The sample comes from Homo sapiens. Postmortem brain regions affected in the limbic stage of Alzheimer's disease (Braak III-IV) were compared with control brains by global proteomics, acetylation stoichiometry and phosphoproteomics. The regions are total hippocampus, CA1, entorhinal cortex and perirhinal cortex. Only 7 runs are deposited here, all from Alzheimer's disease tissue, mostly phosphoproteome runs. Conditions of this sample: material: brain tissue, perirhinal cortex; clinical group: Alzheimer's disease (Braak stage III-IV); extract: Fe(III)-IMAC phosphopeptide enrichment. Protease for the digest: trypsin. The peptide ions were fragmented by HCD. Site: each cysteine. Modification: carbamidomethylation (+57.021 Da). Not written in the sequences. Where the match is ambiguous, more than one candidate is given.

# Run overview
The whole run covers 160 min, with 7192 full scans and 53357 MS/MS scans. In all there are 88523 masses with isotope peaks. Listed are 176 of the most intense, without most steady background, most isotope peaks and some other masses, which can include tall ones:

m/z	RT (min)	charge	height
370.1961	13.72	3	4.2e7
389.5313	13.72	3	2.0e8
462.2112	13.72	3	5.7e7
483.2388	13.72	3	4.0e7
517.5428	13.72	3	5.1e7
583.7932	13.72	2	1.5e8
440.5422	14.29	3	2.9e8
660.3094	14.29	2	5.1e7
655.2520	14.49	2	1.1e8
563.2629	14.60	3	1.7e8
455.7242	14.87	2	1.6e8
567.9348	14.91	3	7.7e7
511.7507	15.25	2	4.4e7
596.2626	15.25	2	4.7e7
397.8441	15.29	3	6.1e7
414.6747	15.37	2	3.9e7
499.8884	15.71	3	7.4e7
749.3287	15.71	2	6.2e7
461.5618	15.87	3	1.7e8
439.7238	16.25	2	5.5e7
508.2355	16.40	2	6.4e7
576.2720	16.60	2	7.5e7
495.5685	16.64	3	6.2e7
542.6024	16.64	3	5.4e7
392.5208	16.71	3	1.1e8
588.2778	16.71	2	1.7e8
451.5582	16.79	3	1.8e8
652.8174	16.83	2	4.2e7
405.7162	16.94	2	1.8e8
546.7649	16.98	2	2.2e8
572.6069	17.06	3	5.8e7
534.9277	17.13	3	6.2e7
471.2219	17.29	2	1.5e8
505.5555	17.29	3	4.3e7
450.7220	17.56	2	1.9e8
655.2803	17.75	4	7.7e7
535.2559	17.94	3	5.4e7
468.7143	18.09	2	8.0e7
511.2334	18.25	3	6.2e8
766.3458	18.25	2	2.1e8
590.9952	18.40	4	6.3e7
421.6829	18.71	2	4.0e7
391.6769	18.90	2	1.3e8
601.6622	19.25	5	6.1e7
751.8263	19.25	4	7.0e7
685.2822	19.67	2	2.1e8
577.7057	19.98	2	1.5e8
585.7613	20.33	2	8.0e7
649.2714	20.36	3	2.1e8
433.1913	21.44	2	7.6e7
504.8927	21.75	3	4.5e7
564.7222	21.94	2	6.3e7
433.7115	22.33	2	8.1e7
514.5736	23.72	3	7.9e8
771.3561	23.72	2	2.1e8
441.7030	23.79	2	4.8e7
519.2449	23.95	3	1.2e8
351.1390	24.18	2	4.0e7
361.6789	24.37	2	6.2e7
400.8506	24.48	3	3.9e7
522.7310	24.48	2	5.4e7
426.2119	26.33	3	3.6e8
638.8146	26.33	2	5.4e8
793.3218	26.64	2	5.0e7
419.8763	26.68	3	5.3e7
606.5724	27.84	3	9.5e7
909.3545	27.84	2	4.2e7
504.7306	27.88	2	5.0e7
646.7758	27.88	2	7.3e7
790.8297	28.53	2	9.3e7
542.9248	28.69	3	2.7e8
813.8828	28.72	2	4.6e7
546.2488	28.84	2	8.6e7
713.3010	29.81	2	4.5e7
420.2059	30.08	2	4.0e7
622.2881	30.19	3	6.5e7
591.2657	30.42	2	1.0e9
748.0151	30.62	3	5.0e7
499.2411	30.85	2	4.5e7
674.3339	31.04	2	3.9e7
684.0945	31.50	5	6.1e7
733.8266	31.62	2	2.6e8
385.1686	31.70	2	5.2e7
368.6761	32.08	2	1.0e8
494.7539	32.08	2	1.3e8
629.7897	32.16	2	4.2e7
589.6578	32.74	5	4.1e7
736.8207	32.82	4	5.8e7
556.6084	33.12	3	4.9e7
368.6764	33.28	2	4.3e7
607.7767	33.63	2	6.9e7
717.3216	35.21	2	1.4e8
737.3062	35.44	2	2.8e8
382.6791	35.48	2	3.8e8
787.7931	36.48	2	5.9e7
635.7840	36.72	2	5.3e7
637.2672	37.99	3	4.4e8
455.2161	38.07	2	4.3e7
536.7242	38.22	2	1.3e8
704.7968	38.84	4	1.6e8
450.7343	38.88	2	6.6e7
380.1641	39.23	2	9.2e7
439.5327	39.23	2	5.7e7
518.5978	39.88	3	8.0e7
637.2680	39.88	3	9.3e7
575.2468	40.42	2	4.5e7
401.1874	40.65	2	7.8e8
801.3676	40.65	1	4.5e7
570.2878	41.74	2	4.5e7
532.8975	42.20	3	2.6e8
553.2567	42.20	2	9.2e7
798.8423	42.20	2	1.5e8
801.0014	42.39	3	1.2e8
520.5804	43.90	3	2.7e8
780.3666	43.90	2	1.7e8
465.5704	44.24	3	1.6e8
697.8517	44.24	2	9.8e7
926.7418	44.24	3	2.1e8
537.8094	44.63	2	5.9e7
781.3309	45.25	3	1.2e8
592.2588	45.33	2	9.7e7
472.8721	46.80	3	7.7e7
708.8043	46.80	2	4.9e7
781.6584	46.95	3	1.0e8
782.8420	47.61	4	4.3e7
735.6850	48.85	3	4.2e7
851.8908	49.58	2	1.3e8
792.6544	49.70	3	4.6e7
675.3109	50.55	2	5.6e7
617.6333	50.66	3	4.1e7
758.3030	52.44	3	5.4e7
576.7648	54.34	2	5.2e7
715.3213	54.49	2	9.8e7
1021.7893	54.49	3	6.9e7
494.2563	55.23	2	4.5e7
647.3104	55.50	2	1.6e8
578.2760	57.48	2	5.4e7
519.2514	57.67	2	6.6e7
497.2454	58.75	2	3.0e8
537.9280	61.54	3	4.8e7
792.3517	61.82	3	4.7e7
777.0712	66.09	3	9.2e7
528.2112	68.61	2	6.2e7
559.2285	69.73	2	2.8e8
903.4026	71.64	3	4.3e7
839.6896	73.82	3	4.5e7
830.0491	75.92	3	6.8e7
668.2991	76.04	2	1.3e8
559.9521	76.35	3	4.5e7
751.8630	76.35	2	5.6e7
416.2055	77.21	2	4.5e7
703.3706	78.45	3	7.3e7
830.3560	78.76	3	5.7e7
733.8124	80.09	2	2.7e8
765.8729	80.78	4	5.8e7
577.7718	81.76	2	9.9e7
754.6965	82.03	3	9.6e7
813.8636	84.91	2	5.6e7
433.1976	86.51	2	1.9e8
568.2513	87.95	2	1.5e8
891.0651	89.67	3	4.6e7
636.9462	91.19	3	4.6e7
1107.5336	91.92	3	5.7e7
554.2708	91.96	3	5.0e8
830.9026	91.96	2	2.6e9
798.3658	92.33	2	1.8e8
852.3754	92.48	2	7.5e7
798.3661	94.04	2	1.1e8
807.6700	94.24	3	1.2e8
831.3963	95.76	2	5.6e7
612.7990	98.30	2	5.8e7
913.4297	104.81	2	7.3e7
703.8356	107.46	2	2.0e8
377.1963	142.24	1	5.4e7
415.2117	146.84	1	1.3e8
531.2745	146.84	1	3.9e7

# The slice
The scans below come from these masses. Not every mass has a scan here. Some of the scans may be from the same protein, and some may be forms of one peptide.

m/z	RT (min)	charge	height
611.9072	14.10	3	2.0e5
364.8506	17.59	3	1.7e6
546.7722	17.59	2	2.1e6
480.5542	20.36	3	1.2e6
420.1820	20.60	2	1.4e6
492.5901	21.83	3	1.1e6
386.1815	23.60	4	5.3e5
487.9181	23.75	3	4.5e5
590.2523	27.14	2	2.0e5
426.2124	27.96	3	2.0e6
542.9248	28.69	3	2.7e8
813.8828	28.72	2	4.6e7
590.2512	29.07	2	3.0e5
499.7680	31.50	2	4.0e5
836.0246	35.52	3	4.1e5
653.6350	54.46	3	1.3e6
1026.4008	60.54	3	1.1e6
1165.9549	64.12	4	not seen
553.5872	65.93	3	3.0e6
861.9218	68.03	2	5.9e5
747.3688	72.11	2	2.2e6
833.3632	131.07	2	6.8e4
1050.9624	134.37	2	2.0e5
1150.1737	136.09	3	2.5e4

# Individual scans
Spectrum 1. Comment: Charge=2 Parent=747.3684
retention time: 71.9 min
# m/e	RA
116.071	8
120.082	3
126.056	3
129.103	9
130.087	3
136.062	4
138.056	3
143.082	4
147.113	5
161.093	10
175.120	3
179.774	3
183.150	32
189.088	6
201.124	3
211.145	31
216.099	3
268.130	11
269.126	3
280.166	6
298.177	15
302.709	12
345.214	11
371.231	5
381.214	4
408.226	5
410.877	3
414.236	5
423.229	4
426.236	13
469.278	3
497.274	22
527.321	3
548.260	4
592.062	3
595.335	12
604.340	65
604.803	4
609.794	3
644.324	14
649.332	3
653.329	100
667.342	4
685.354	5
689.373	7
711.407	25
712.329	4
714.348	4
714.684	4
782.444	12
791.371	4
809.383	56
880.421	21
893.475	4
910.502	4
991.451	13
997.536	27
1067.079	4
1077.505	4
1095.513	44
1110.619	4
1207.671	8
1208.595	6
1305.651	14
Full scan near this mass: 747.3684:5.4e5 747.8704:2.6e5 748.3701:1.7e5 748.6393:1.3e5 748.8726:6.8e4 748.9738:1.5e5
Annotation:
147.113  y1
345.214  y3
712.329  y6
809.383  y7
880.421  y8
1095.513  y10
548.260  y10^2
1208.595  y11
604.803  y11^2
1305.651  y12
653.329  y12^2
189.088  b2
685.354  b7
129.103  y1-H2O
130.087  y1-NH3
414.236  y4-H3PO4
527.321  y5-H3PO4
711.407  y7-H3PO4
791.371  y7-H2O
782.444  y8-H3PO4
910.502  y9-H3PO4
991.451  y9-NH3
997.536  y10-H3PO4
1077.505  y10-H2O
1110.619  y11-H3PO4
1207.671  y12-H3PO4
604.340  y12-H3PO4^2
644.324  y12-H2O^2
268.130  b3-H2O
381.214  b4-H2O
667.342  b7-H2O
161.093  a2
183.150  PL-CO internal
201.124  LS internal
211.145  PL internal
216.099  SQ internal
280.166  PLS-H2O internal
298.177  PLS internal
426.236  PLSQ internal
497.274  PLSQA internal
ID: STPLSQAPSLS[Phospho]PTK
Est. probability: 0.98

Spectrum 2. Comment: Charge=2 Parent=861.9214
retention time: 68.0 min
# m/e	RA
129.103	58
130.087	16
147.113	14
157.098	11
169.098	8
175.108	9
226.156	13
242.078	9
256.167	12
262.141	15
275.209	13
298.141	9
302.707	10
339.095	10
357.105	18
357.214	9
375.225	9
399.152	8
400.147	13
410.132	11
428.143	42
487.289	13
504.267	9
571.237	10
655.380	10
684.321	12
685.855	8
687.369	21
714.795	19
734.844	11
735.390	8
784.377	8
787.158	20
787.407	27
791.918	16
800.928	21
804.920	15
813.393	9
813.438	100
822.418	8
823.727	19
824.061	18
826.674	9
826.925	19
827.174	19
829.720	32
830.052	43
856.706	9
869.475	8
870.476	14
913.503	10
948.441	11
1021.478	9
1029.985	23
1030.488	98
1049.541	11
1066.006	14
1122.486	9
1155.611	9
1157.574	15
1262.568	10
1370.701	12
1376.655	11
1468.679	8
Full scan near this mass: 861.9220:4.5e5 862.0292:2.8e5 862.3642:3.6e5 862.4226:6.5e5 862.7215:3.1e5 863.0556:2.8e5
Annotation:
147.113  y1
275.209  y2
687.369  y6
157.098  b2
256.167  b3
357.214  b4
869.475  b9
130.087  y1-NH3
129.103  a2
ID: GVVTNGLDLS[Phospho]PADEKK
Est. probability: 0.90

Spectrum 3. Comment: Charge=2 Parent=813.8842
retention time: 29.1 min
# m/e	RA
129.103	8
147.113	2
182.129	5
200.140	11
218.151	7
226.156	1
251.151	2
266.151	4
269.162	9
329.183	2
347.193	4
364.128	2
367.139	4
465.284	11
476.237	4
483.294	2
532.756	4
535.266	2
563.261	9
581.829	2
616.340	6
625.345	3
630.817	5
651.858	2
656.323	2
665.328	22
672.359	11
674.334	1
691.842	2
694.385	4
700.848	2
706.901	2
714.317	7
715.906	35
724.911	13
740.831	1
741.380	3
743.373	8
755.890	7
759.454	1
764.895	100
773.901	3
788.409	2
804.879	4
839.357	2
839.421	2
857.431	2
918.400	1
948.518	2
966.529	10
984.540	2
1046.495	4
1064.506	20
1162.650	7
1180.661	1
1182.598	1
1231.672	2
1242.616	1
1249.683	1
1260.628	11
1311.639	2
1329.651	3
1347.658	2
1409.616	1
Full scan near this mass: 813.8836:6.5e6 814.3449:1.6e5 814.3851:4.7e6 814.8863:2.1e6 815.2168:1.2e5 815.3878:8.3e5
Annotation:
147.113  y1
218.151  y2
347.193  y3
476.237  y4
672.359  y6
839.357  y7
1064.506  y9
532.756  y9^2
1260.628  y11
630.817  y11^2
714.317  y12^2
200.140  b2
367.139  b3
563.261  b5
788.409  b7
1409.616  b12
740.831  b13^2
129.103  y1-H2O
329.183  y3-H2O
741.380  y7-H3PO4
966.529  y9-H3PO4
1046.495  y9-H2O
1162.650  y11-H3PO4
1242.616  y11-H2O
581.829  y11-H3PO4^2
1329.651  y12-H3PO4
665.328  y12-H3PO4^2
182.129  b2-H2O
269.162  b3-H3PO4
465.284  b5-H3PO4
857.431  b8-H3PO4
1182.598  b11-H3PO4
1311.639  b12-H3PO4
656.323  b12-H3PO4^2
691.842  b13-H3PO4^2
535.266  a5
764.895  parent-H3PO4^2
804.879  parent-H2O^2
226.156  PK internal
364.128  S[Phospho]PV internal
ID: AKS[Phospho]PVPKS[Phospho]PVEEAK
Est. probability: 0.99

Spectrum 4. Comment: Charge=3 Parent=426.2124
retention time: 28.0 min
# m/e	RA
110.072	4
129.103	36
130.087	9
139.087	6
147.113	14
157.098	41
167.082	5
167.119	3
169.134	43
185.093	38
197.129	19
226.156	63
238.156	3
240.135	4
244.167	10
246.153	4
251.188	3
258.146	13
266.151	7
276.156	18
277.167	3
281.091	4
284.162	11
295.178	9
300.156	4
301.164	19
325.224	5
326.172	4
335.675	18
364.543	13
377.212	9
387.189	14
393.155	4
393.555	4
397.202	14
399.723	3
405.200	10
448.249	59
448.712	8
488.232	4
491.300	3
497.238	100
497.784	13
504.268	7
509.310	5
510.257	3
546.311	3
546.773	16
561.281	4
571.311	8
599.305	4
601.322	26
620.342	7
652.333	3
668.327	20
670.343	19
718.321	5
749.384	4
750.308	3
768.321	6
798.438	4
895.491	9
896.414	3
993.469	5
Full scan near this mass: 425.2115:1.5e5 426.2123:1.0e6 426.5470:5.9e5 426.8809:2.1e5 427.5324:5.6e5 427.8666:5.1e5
Annotation:
147.113  y1
276.156  y2
405.200  y3
504.268  y4
601.322  y5
301.164  y5^2
768.321  y6
896.414  y7
448.712  y7^2
993.469  y8
497.238  y8^2
546.773  y9^2
397.202  y10^3
185.093  b2
284.162  b3
509.310  b5
387.189  b7^2
129.103  y1-H2O
130.087  y1-NH3
258.146  y2-H2O
670.343  y6-H3PO4
750.308  y6-H2O
335.675  y6-H3PO4^2
798.438  y7-H3PO4
399.723  y7-H3PO4^2
895.491  y8-H3PO4
448.249  y8-H3PO4^2
488.232  y8-H2O^2
497.784  y9-H3PO4^2
546.311  y10-H3PO4^2
167.082  b2-H2O
266.151  b3-H2O
491.300  b5-H2O
246.153  b5-H2O^2
157.098  a2
393.555  parent-H3PO4^3
169.134  PV-CO internal
197.129  PV internal
226.156  PK internal
325.224  VPK internal
326.172  PVE internal
393.155  PKS[Phospho] internal
718.321  PKS[Phospho]PVE internal
ID: SPVPKS[Phospho]PVEEK
Est. probability: 0.99

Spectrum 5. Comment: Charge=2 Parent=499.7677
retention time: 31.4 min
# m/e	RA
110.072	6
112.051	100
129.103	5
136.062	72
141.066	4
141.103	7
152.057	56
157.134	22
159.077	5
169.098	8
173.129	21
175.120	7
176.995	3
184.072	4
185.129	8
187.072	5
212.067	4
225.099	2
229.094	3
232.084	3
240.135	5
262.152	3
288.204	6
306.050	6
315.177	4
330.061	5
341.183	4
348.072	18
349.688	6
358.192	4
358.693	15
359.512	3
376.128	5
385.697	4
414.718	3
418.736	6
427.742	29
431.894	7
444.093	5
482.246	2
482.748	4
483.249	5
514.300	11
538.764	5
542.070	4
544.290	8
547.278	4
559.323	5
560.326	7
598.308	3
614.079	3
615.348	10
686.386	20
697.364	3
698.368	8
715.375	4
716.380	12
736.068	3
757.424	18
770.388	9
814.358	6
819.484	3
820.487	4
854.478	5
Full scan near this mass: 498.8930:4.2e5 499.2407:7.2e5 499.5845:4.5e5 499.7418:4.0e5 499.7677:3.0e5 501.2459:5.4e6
Annotation:
175.120  y1
288.204  y2
514.300  y4
615.348  y5
686.386  y6
757.424  y7
854.478  y8
427.742  y8^2
418.736  y8-H2O^2
ID: GSPAATPEIR
Est. probability: 0.99

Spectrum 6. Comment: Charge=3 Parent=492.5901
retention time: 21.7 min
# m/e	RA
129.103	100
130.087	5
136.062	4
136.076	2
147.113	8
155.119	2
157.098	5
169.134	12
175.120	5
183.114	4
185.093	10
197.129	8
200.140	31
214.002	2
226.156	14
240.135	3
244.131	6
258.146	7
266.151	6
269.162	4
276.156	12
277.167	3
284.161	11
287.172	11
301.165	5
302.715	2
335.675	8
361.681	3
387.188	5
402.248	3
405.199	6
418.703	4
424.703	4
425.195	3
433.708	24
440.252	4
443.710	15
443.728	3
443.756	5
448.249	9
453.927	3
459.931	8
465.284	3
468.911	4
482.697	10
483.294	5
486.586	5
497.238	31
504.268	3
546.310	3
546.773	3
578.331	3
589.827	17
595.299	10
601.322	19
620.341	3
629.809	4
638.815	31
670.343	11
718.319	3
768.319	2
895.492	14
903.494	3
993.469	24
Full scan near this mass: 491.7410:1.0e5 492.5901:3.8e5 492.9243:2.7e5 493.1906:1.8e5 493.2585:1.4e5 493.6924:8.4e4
Against scan 4, the neutral mass is about 199.13 Da heavier. Shared peaks include that scan's y3, y4, y5, y5^2, y6, y8, y8^2 and y9^2. Shifted by that mass: scan 4's b3 to 483.294 (b5 here).
Annotation:
147.113  y1
276.156  y2
405.199  y3
504.268  y4
601.322  y5
301.165  y5^2
768.319  y6
993.469  y8
497.238  y8^2
546.773  y9^2
595.299  y10^2
638.815  y11^2
468.911  y12^3
200.140  b2
287.172  b3
483.294  b5
129.103  y1-H2O
130.087  y1-NH3
258.146  y2-H2O
387.188  y3-H2O
670.343  y6-H3PO4
335.675  y6-H3PO4^2
895.492  y8-H3PO4
448.249  y8-H3PO4^2
546.310  y10-H3PO4^2
589.827  y11-H3PO4^2
629.809  y11-H2O^2
183.114  b2-NH3
269.162  b3-H2O
465.284  b5-H2O
459.931  parent-H3PO4^3
486.586  parent-H2O^3
157.098  SP-CO internal
169.134  PV-CO internal
185.093  SP internal
197.129  PV internal
226.156  PK internal
266.151  SPV-H2O internal
284.161  SPV internal
718.319  PKS[Phospho]PVE internal
ID: AKSPVPKS[Phospho]PVEEK
Est. probability: 0.99

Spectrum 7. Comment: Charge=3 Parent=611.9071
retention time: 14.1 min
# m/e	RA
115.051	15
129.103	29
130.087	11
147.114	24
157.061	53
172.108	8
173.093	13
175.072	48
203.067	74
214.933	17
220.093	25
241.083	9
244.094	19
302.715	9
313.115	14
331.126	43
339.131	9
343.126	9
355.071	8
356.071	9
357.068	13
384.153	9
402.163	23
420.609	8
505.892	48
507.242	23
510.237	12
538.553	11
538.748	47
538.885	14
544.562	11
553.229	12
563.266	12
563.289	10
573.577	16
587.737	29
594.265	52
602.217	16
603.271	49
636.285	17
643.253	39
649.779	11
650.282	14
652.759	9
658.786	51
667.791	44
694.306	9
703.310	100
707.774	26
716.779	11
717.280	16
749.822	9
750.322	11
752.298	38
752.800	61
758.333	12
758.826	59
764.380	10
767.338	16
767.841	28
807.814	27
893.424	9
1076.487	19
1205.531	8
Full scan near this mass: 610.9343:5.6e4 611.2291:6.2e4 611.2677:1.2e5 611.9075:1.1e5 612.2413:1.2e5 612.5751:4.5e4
Annotation:
147.114  y1
507.242  y5
636.285  y6
764.380  y7
893.424  y8
587.737  y11^2
716.779  y13^2
752.298  y14^2
203.067  b2
331.126  b3
402.163  b4
129.103  y1-H2O
130.087  y1-NH3
173.093  y3-H2O^2
510.237  y10-H3PO4^2
1076.487  y11-H3PO4
538.748  y11-H3PO4^2
1205.531  y12-H3PO4
603.271  y12-H3PO4^2
643.253  y12-H2O^2
667.791  y13-H3PO4^2
707.774  y13-H2O^2
703.310  y14-H3PO4^2
767.338  y15-H3PO4^2
807.814  y15-NH3^2
313.115  b3-H2O
384.153  b4-H2O
175.072  a2
115.051  GG internal
244.094  DQ internal
717.280  y13^2+i
752.800  y14^2+i
767.841  y15-H3PO4^2+i
ID: SDQAEEGGS[Phospho]EKEGSSEK
Est. probability: 0.99

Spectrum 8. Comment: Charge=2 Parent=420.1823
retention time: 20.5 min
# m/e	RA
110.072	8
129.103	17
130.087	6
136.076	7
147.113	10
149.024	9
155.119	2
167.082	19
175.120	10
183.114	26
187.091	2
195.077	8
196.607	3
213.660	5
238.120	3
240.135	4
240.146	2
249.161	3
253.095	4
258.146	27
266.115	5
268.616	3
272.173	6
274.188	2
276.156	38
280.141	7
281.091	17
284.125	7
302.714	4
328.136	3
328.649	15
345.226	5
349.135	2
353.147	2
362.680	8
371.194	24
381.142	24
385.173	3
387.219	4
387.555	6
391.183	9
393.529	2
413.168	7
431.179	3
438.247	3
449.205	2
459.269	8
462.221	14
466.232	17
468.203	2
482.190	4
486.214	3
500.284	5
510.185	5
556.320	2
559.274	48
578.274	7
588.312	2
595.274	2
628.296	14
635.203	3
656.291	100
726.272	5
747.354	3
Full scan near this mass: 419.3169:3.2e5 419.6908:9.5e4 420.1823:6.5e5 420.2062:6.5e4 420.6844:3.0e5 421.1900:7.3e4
Annotation:
147.113  y1
276.156  y2
391.183  y3
462.221  y4
559.274  y5
280.141  y5^2
726.272  y6
281.091  b2
129.103  y1-H2O
130.087  y1-NH3
258.146  y2-H2O
628.296  y6-H3PO4
183.114  b2-H3PO4
466.232  b5-H3PO4
595.274  b6-H3PO4
253.095  a2
371.194  parent-H3PO4^2
284.125  PAD internal
413.168  PADE internal
ID: LS[Phospho]PADEK
Est. probability: 0.99

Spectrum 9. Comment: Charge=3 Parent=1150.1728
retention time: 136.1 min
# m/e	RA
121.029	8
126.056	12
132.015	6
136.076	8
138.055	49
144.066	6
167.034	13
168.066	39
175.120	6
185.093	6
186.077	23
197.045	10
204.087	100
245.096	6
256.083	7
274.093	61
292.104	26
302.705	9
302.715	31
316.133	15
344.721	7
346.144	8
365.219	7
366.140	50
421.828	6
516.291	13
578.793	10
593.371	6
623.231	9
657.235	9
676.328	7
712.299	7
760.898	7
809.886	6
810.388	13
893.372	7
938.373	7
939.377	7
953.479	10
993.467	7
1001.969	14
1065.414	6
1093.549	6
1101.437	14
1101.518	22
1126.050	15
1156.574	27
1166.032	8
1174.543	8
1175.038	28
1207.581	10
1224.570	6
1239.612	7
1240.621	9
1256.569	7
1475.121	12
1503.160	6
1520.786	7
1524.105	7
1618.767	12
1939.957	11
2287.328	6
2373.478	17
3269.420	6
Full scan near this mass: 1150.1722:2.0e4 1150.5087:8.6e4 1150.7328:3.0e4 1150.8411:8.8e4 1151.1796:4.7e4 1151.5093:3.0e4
Annotation:
175.120  y1
516.291  y5
1156.574  y10
578.793  y10^2
1618.767  y14
809.886  y14^2
1001.969  y18^2
1174.543  y21^2
938.373  b8
1101.437  b9
1239.612  y11-H3PO4
1520.786  y14-H3PO4
760.898  y14-H3PO4^2
1166.032  y21-NH3^2
136.076  imm. Y
939.377  b8+i
1240.621  y11-H3PO4+i
ID: SDSYQEDIYPM[Oxidation]TPGTEPALT[Phospho]PDEWLGGINR
Est. probability: 0.90

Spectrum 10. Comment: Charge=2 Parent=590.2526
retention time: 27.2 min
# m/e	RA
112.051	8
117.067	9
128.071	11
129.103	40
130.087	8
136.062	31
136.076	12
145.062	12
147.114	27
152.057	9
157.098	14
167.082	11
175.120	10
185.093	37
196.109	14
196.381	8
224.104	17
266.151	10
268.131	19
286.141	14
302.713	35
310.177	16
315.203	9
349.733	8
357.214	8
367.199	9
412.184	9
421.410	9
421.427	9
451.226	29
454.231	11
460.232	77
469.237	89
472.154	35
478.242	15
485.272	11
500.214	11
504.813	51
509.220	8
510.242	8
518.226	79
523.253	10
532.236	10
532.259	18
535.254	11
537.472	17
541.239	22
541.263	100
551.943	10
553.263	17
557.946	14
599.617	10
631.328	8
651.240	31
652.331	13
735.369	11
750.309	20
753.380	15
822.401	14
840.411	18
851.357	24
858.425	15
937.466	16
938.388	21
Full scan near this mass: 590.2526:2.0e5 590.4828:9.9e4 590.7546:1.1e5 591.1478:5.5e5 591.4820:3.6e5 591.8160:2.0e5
Annotation:
147.114  y1
310.177  y2
651.240  y5
750.309  y6
851.357  y7
938.388  y8
518.226  y9^2
145.062  b2
129.103  y1-H2O
130.087  y1-NH3
553.263  y5-H3PO4
652.331  y6-H3PO4
753.380  y7-H3PO4
840.411  y8-H3PO4
937.466  y9-H3PO4
469.237  y9-H3PO4^2
509.220  y9-H2O^2
224.104  b3-H2O
412.184  b5-H2O
117.067  a2
541.263  parent-H3PO4^2
157.098  SP-CO internal
167.082  SP-H2O internal
185.093  SP internal
268.131  PST-H2O internal
286.141  PST internal
136.076  imm. Y
ID: GSPSTVS[Phospho]SSYK
Est. probability: 0.40
Runners-up: GSPSTVSS[Phospho]SYK (0.30); GSPSTVSSS[Phospho]YK (0.25)
These differ only in where the modification sits.

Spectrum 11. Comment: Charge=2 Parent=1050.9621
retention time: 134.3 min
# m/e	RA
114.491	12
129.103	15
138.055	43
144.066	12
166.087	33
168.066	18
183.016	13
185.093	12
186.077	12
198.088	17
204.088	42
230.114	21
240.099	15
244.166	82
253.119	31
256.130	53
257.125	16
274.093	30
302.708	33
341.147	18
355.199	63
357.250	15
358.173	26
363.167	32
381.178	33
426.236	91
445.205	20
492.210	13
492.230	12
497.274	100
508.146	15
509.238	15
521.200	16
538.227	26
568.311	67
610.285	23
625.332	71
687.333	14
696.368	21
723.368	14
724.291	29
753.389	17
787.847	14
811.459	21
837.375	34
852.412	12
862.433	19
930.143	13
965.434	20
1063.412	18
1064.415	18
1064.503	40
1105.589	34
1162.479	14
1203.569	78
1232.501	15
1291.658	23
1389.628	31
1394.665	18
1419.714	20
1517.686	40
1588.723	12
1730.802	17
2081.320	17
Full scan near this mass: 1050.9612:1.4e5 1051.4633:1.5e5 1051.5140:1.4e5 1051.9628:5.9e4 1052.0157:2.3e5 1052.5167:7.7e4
Annotation:
166.087  y1
253.119  y2
381.178  y3
509.238  y4
610.285  y5
723.368  y6
852.412  y7
508.146  b5
1063.412  b10
1162.479  b11
363.167  y3-H2O
492.210  y4-NH3
198.088  b3-H3PO4
538.227  b6-H3PO4
724.291  b8-H3PO4
837.375  b9-H3PO4
965.434  b10-H3PO4
1064.503  b11-H3PO4
341.147  PDQ internal
358.173  TQQ internal
445.205  TQQS internal
1064.415  b10+i
ID: AGS[Phospho]PDQGELQVSELTQQSF
Est. probability: 0.99

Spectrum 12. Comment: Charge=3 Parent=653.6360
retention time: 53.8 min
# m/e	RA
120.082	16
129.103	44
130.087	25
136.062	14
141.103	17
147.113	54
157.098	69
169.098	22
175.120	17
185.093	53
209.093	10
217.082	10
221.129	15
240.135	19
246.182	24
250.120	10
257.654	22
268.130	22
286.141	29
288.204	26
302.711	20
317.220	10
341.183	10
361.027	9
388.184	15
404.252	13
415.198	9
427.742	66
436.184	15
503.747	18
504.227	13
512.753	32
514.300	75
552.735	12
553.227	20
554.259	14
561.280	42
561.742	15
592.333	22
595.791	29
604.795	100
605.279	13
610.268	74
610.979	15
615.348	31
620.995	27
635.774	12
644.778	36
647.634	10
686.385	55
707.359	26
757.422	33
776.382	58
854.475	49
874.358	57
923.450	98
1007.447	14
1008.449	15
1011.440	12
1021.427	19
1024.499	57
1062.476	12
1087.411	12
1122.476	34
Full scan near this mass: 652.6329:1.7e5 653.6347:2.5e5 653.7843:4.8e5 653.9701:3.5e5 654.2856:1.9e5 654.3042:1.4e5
Compared with scan 5, this peptide measures about 960.37 Da heavier. Recurring here: scan 5's y1, y2, y4, y5, y6, y7, y8 and y8^2.
Annotation:
175.120  y1
288.204  y2
514.300  y4
257.654  y4^2
615.348  y5
686.385  y6
757.422  y7
854.475  y8
427.742  y8^2
388.184  b4
554.259  b6-H2O
1007.447  b11-H3PO4
1087.411  b11-H2O
504.227  b11-H3PO4^2
647.634  parent-H2O^3
240.135  PAA internal
341.183  PAAT internal
1008.449  b11-H3PO4+i
ID: GN[Deamidated]KSPSPPDGS[Phospho]PAATPEIR
Est. probability: 0.90

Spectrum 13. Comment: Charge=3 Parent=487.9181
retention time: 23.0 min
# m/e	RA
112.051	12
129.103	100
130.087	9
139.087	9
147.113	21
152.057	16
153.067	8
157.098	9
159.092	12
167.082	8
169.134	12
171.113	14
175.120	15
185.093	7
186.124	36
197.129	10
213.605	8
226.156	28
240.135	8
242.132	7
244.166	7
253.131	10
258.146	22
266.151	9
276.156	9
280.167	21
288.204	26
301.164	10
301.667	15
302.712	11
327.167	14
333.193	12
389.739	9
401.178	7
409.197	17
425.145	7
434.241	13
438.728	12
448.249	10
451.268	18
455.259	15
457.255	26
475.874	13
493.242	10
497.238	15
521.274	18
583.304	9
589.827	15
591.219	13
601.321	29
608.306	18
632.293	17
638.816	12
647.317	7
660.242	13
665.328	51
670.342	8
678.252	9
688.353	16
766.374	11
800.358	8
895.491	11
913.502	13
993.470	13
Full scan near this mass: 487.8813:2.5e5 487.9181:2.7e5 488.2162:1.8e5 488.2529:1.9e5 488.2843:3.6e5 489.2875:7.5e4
Compared with scan 4, the neutral mass is about 185.12 Da heavier. The peaks in common include scan 4's y1, y2, y5 and y5^2.
Annotation:
147.113  y1
276.156  y2
601.321  y5
301.164  y5^2
688.353  y6
913.502  y8
457.255  y8^2
638.816  y11^2
186.124  b2
129.103  y1-H2O
130.087  y1-NH3
258.146  y2-H2O
670.342  y6-H2O
895.491  y8-H2O
448.249  y8-H2O^2
589.827  y11-H3PO4^2
451.268  b5-H3PO4
455.259  parent-H3PO4^3
ID: GKS[Phospho]PVPKSPVEEK
Est. probability: 0.95

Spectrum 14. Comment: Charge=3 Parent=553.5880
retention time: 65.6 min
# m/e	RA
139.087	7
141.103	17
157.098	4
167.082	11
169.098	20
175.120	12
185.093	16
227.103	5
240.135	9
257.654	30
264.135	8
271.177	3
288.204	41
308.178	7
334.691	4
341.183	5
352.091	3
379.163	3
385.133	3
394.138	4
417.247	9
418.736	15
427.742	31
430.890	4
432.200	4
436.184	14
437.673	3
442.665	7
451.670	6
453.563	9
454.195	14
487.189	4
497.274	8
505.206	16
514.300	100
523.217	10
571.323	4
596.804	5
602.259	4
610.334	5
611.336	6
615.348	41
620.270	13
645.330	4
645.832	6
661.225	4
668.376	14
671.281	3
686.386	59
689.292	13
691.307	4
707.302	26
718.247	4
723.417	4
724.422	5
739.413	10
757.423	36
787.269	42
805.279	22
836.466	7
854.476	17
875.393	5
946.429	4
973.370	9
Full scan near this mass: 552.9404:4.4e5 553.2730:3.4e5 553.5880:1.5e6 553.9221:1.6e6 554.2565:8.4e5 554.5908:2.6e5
Against scan 12, this peptide measures about 300.14 Da lighter. The peaks in common include scan 12's y2, y4, y4^2, y5, y6, y7, y8 and y8^2.
Annotation:
175.120  y1
288.204  y2
417.247  y3
514.300  y4
257.654  y4^2
615.348  y5
308.178  y5^2
686.386  y6
757.423  y7
854.476  y8
427.742  y8^2
185.093  b2
352.091  b3
661.225  b6
718.247  b7
805.279  b8
973.370  b10
271.177  y2-NH3
497.274  y4-NH3
668.376  y6-H2O
334.691  y6-H2O^2
739.413  y7-H2O
836.466  y8-H2O
418.736  y8-H2O^2
596.804  y12-H2O^2
645.330  y13-H2O^2
167.082  b2-H2O
620.270  b7-H3PO4
707.302  b8-H3PO4
787.269  b8-H2O
875.393  b10-H3PO4
946.429  b11-H3PO4
157.098  a2
141.103  PA-CO internal
169.098  PA internal
227.103  PE internal
240.135  PAA internal
341.183  PAAT internal
454.195  PPDGS internal
645.832  y13-H2O^2+i
ID: SPS[Phospho]PPDGSPAATPEIR
Est. probability: 0.60
Runners-up: S[Phospho]PSPPDGSPAATPEIR (0.35)
These differ only in where the modification sits.

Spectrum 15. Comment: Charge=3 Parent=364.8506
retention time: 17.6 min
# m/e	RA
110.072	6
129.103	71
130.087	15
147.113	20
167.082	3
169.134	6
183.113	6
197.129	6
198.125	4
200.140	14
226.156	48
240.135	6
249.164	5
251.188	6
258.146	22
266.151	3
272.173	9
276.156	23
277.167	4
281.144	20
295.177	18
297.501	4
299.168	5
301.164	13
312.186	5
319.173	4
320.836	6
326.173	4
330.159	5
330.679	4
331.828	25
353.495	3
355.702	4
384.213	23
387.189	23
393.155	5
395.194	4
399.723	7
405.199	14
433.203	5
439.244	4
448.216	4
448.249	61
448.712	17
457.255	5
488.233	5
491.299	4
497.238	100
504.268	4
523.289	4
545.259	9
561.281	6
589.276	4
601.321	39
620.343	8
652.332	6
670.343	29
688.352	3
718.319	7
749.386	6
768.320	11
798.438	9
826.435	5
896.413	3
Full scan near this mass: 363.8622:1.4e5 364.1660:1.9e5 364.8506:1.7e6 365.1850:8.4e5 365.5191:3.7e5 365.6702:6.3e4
Compared with scan 4, this peptide measures about 184.09 Da lighter. Shared peaks include scan 4's y3, y4, y5, y5^2, y6, y7, y7^2 and y8^2.
Annotation:
147.113  y1
276.156  y2
405.199  y3
504.268  y4
601.321  y5
301.164  y5^2
768.320  y6
896.413  y7
448.712  y7^2
497.238  y8^2
331.828  y8^3
197.129  b2
589.276  b5
688.352  b6
129.103  y1-H2O
130.087  y1-NH3
258.146  y2-H2O
387.189  y3-H2O
798.438  y7-H3PO4
399.723  y7-H3PO4^2
448.249  y8-H3PO4^2
488.233  y8-H2O^2
491.299  b5-H3PO4
169.134  a2
561.281  a5
226.156  PK internal
326.173  PVE internal
393.155  PKS[Phospho] internal
718.319  PKS[Phospho]PVE internal
ID: VPKS[Phospho]PVEEK
Est. probability: 0.99

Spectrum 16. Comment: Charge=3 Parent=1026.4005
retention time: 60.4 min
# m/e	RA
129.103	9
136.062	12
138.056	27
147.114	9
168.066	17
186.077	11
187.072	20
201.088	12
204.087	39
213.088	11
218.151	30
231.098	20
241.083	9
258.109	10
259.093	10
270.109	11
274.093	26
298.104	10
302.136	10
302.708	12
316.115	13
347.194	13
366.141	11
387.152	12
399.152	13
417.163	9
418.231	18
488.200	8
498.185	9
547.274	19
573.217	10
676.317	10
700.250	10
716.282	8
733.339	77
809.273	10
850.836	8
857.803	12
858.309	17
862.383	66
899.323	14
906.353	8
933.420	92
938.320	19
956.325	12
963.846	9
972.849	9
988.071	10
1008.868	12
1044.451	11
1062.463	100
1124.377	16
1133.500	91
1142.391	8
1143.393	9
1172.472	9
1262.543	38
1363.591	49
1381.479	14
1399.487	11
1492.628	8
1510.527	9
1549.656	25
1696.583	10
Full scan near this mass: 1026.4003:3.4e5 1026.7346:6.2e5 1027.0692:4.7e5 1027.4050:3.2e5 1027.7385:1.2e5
Annotation:
147.114  y1
218.151  y2
347.194  y3
418.231  y4
547.274  y5
676.317  y6
733.339  y7
862.383  y8
933.420  y9
1062.463  y10
1133.500  y11
1262.543  y12
1363.591  y13
1492.628  y14
1549.656  y15
187.072  b2
956.325  b8
1142.391  b10
1399.487  b12
700.250  b12^2
857.803  b15^2
972.849  b17^2
129.103  y1-H2O
1044.451  y10-H2O
809.273  b7-H2O
938.320  b8-H2O
1124.377  b10-H2O
1172.472  b11-H3PO4
1381.479  b12-H2O
1510.527  b13-H2O
1696.583  b15-H2O
899.323  b16-H2O^2
963.846  b17-H2O^2
201.088  EA internal
213.088  ET-H2O internal
231.098  ET internal
241.083  EE-H2O internal
258.109  EQ internal
259.093  EE internal
298.104  EEG-H2O internal
302.136  TEA internal
316.115  EEG internal
387.152  EQE internal
417.163  EGET internal
858.309  b15^2+i
1143.393  b10+i
ID: EGSS[Phospho]EKEEGEQEEGETEAEAEGEEAEAK
Est. probability: 0.55
Runners-up: EGS[Phospho]SEKEEGEQEEGETEAEAEGEEAEAK (0.45)
These differ only in where the modification sits.

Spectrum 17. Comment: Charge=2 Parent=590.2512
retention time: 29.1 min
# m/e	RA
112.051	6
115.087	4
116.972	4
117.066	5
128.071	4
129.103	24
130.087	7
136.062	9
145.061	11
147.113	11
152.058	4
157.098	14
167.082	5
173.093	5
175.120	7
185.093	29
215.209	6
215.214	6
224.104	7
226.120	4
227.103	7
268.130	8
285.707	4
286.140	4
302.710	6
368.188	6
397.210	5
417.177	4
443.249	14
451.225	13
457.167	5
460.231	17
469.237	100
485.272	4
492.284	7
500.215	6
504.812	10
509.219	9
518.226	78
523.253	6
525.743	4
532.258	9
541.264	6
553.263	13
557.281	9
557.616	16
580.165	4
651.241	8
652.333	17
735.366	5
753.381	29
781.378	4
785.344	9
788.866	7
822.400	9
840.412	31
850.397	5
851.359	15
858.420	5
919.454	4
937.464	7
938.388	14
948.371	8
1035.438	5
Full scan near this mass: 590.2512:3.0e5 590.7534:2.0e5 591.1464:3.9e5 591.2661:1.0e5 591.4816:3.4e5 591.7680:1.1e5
Annotation:
147.113  y1
397.210  y3
651.241  y5
851.359  y7
938.388  y8
1035.438  y9
518.226  y9^2
145.061  b2
129.103  y1-H2O
130.087  y1-NH3
553.263  y5-H3PO4
652.333  y6-H3PO4
753.381  y7-H3PO4
417.177  y7-H2O^2
840.412  y8-H3PO4
937.464  y9-H3PO4
469.237  y9-H3PO4^2
509.219  y9-H2O^2
224.104  b3-H2O
117.066  a2
541.264  parent-H3PO4^2
157.098  SP-CO internal
167.082  SP-H2O internal
185.093  SP internal
268.130  PST-H2O internal
286.140  PST internal
ID: GSPSTVS[Phospho]SSYK
Est. probability: 0.65
Runners-up: GSPSTVSS[Phospho]SYK (0.35)
These differ only in where the modification sits.

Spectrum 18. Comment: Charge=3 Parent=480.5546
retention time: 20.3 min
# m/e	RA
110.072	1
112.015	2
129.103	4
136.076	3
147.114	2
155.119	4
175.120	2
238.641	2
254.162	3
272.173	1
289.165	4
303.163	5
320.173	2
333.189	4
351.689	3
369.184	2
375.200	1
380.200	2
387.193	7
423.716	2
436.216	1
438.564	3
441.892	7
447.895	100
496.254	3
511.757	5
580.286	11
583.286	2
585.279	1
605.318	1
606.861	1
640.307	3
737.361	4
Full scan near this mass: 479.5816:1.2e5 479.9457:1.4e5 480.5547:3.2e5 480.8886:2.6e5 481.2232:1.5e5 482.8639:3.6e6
Annotation:
175.120  y1
333.189  y3
496.254  y4
583.286  y5
640.307  y6
737.361  y7
369.184  y7^2
511.757  y9^2
580.286  y10^2
387.193  y10^3
320.173  b3-H3PO4
238.641  b4-H3PO4^2
605.318  b5-H3PO4
303.163  b5-H3PO4^2
351.689  b6-H3PO4^2
380.200  b7-H3PO4^2
423.716  b8-H3PO4^2
447.895  parent-H3PO4^3
110.072  imm. H
136.076  imm. Y
ID: S[Phospho]IHREPGSYTGR
Est. probability: 0.99

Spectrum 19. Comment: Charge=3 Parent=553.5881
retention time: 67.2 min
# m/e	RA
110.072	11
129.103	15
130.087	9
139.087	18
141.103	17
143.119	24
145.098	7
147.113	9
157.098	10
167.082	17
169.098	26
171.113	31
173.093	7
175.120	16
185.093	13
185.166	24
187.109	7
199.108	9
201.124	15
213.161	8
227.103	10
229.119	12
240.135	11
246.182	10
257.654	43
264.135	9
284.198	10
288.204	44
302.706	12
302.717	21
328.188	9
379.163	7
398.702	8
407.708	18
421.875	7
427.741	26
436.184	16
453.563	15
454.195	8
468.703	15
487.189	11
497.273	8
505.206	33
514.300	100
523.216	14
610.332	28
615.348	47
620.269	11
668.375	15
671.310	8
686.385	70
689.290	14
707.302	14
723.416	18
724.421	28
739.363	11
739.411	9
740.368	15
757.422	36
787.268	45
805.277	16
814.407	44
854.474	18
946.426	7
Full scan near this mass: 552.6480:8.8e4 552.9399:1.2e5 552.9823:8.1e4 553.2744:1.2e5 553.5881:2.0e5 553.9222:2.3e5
Against scan 12, this peptide measures about 300.14 Da lighter. The peaks in common include scan 12's y2, y4, y4^2, y5, y6, y7, y8 and y8^2.
Annotation:
175.120  y1
288.204  y2
514.300  y4
257.654  y4^2
615.348  y5
686.385  y6
757.422  y7
854.474  y8
427.741  y8^2
185.093  b2
805.277  b8
497.273  y4-NH3
668.375  y6-H2O
739.411  y7-H2O
167.082  b2-H2O
620.269  b7-H3PO4
707.302  b8-H3PO4
787.268  b8-H2O
946.426  b11-H3PO4
157.098  a2
141.103  PA-CO internal
145.098  AT-CO internal
169.098  PA internal
171.113  TP-CO internal
173.093  AT internal
199.108  TP internal
227.103  PE internal
240.135  PAA internal
454.195  PPDGS internal
ID: SPS[Phospho]PPDGSPAATPEIR
Est. probability: 0.55
Runners-up: S[Phospho]PSPPDGSPAATPEIR (0.35)
These differ only in where the modification sits.

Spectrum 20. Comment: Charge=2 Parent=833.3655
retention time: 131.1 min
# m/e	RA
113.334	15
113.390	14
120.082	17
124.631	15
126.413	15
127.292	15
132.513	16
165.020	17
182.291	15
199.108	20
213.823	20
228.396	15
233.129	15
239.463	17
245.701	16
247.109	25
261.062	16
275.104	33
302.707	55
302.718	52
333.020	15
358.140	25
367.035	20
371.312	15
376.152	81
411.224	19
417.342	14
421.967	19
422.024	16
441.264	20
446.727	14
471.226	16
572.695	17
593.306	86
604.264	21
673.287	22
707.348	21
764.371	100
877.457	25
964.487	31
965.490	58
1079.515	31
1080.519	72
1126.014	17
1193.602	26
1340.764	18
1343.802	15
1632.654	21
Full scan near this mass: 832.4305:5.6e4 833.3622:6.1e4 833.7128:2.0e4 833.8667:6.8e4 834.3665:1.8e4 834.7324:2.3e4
Annotation:
593.306  y5
707.348  y6
764.371  y7
877.457  y8
964.487  y9
1079.515  y10
275.104  b2-H3PO4
376.152  b3-H3PO4
604.264  b5-H3PO4
ID: [Acetyl]-S[Phospho]YTLDSLGNPSAYR
Est. probability: 0.55
Runners-up: [Acetyl]-SYT[Phospho]LDSLGNPSAYR (0.40)
These differ only in where the modification sits.

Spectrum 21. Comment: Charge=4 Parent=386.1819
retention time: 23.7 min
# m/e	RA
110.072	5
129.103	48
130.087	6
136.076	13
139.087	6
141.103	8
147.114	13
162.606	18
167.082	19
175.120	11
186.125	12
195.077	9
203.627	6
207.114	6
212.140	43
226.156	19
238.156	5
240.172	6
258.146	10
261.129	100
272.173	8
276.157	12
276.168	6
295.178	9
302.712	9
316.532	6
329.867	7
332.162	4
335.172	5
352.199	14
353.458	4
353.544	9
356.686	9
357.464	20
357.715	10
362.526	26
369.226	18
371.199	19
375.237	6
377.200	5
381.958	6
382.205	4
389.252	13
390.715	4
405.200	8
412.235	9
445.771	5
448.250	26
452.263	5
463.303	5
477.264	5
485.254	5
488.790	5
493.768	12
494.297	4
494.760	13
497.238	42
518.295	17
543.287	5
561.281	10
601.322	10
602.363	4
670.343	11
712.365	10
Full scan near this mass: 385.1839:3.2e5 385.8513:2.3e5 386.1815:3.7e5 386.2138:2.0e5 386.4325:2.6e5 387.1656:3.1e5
Against scan 13, the neutral mass is about 79.97 Da heavier. Recurring here: that scan's b2, y1, y2 and y5. Shifted by that mass, divided by the ion's charge: that scan's y8^2 to 497.238.
Annotation:
147.114  y1
276.157  y2
405.200  y3
601.322  y5
497.238  y8^2
186.125  b2
129.103  y1-H2O
130.087  y1-NH3
258.146  y2-H2O
670.343  y6-H3PO4
448.250  y8-H3PO4^2
352.199  b4-H3PO4
ID: GKS[Phospho]PVPKS[Phospho]PVEEK
Est. probability: 0.99

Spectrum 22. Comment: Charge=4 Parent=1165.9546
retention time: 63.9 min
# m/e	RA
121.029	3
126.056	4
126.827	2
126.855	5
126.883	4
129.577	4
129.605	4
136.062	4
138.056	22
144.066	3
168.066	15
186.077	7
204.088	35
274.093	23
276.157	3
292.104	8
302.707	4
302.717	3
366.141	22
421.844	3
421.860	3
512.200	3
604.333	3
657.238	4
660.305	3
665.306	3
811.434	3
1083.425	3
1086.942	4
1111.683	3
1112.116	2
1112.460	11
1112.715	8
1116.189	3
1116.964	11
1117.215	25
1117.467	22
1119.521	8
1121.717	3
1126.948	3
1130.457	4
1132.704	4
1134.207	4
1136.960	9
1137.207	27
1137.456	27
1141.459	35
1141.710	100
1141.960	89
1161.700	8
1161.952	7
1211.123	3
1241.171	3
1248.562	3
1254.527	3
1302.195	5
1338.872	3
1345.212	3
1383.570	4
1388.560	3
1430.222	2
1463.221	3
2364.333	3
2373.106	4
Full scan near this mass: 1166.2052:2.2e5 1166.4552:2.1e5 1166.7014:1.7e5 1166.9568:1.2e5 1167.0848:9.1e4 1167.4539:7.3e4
Annotation: nothing assigned
ID: not identified

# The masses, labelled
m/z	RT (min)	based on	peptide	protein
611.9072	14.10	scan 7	SDQAEEGGS[Phospho]EKEGSSEK	NEFM
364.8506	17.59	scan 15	VPKS[Phospho]PVEEK	NEFM
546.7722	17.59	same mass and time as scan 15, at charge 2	VPKS[Phospho]PVEEK	NEFM
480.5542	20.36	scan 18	S[Phospho]IHREPGSYTGR	HTR2A
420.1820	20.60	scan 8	LS[Phospho]PADEK	NEFM
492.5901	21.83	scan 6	AKSPVPKS[Phospho]PVEEK	NEFM
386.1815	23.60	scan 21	GKS[Phospho]PVPKS[Phospho]PVEEK	NEFM
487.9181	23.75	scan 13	GKS[Phospho]PVPKSPVEEK	NEFM
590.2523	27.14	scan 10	GSPSTVS[Phospho]SSYK (site uncertain)	NEFM
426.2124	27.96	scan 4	SPVPKS[Phospho]PVEEK	NEFM
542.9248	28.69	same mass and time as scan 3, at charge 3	AKS[Phospho]PVPKS[Phospho]PVEEAK	NEFM
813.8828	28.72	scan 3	AKS[Phospho]PVPKS[Phospho]PVEEAK	NEFM
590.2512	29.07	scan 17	GSPSTVS[Phospho]SSYK (site uncertain)	NEFM
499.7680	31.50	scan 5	GSPAATPEIR	BIN1
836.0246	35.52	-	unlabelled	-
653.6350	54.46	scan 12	GN[Deamidated]KSPSPPDGS[Phospho]PAATPEIR	BIN1
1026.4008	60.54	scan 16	EGSS[Phospho]EKEEGEQEEGETEAEAEGEEAEAK (site uncertain)	NEFM
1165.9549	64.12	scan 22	unlabelled	-
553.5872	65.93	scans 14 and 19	SPS[Phospho]PPDGSPAATPEIR (site uncertain)	BIN1
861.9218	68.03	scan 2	GVVTNGLDLS[Phospho]PADEKK	NEFM
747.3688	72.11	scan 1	STPLSQAPSLS[Phospho]PTK	MLIP
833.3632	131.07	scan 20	[Acetyl]-S[Phospho]YTLDSLGNPSAYR (site uncertain)	NEFM
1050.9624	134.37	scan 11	AGS[Phospho]PDQGELQVSELTQQSF	MLIP
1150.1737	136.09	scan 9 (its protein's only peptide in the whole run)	SDSYQEDIYPM[Oxidation]TPGTEPALT[Phospho]PDEWLGGINR	CORO2B (rests on one peptide)

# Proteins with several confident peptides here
- Scans 1 and 11: 2 peptides of Muscular LMNA-interacting protein (MLIP, Q5VWP3). These scans cover residues 473-491 and 499-512 of its 993 residues.
- Scans 2, 3, 4, 6, 7, 8, 10, 13, 15, 16, 17, 20 and 21: 11 peptides of Neurofilament medium polypeptide (NEFM, P07197). These scans cover residues 2-15, 43-53, 545-583, 613-638, 678-691 and 828-843 of its 916 residues.
- Scans 5, 12, 14 and 19: 3 peptides of Myc box-dependent-interacting protein 1 (BIN1, O00499). These scans cover residues 293-311 of its 593 residues.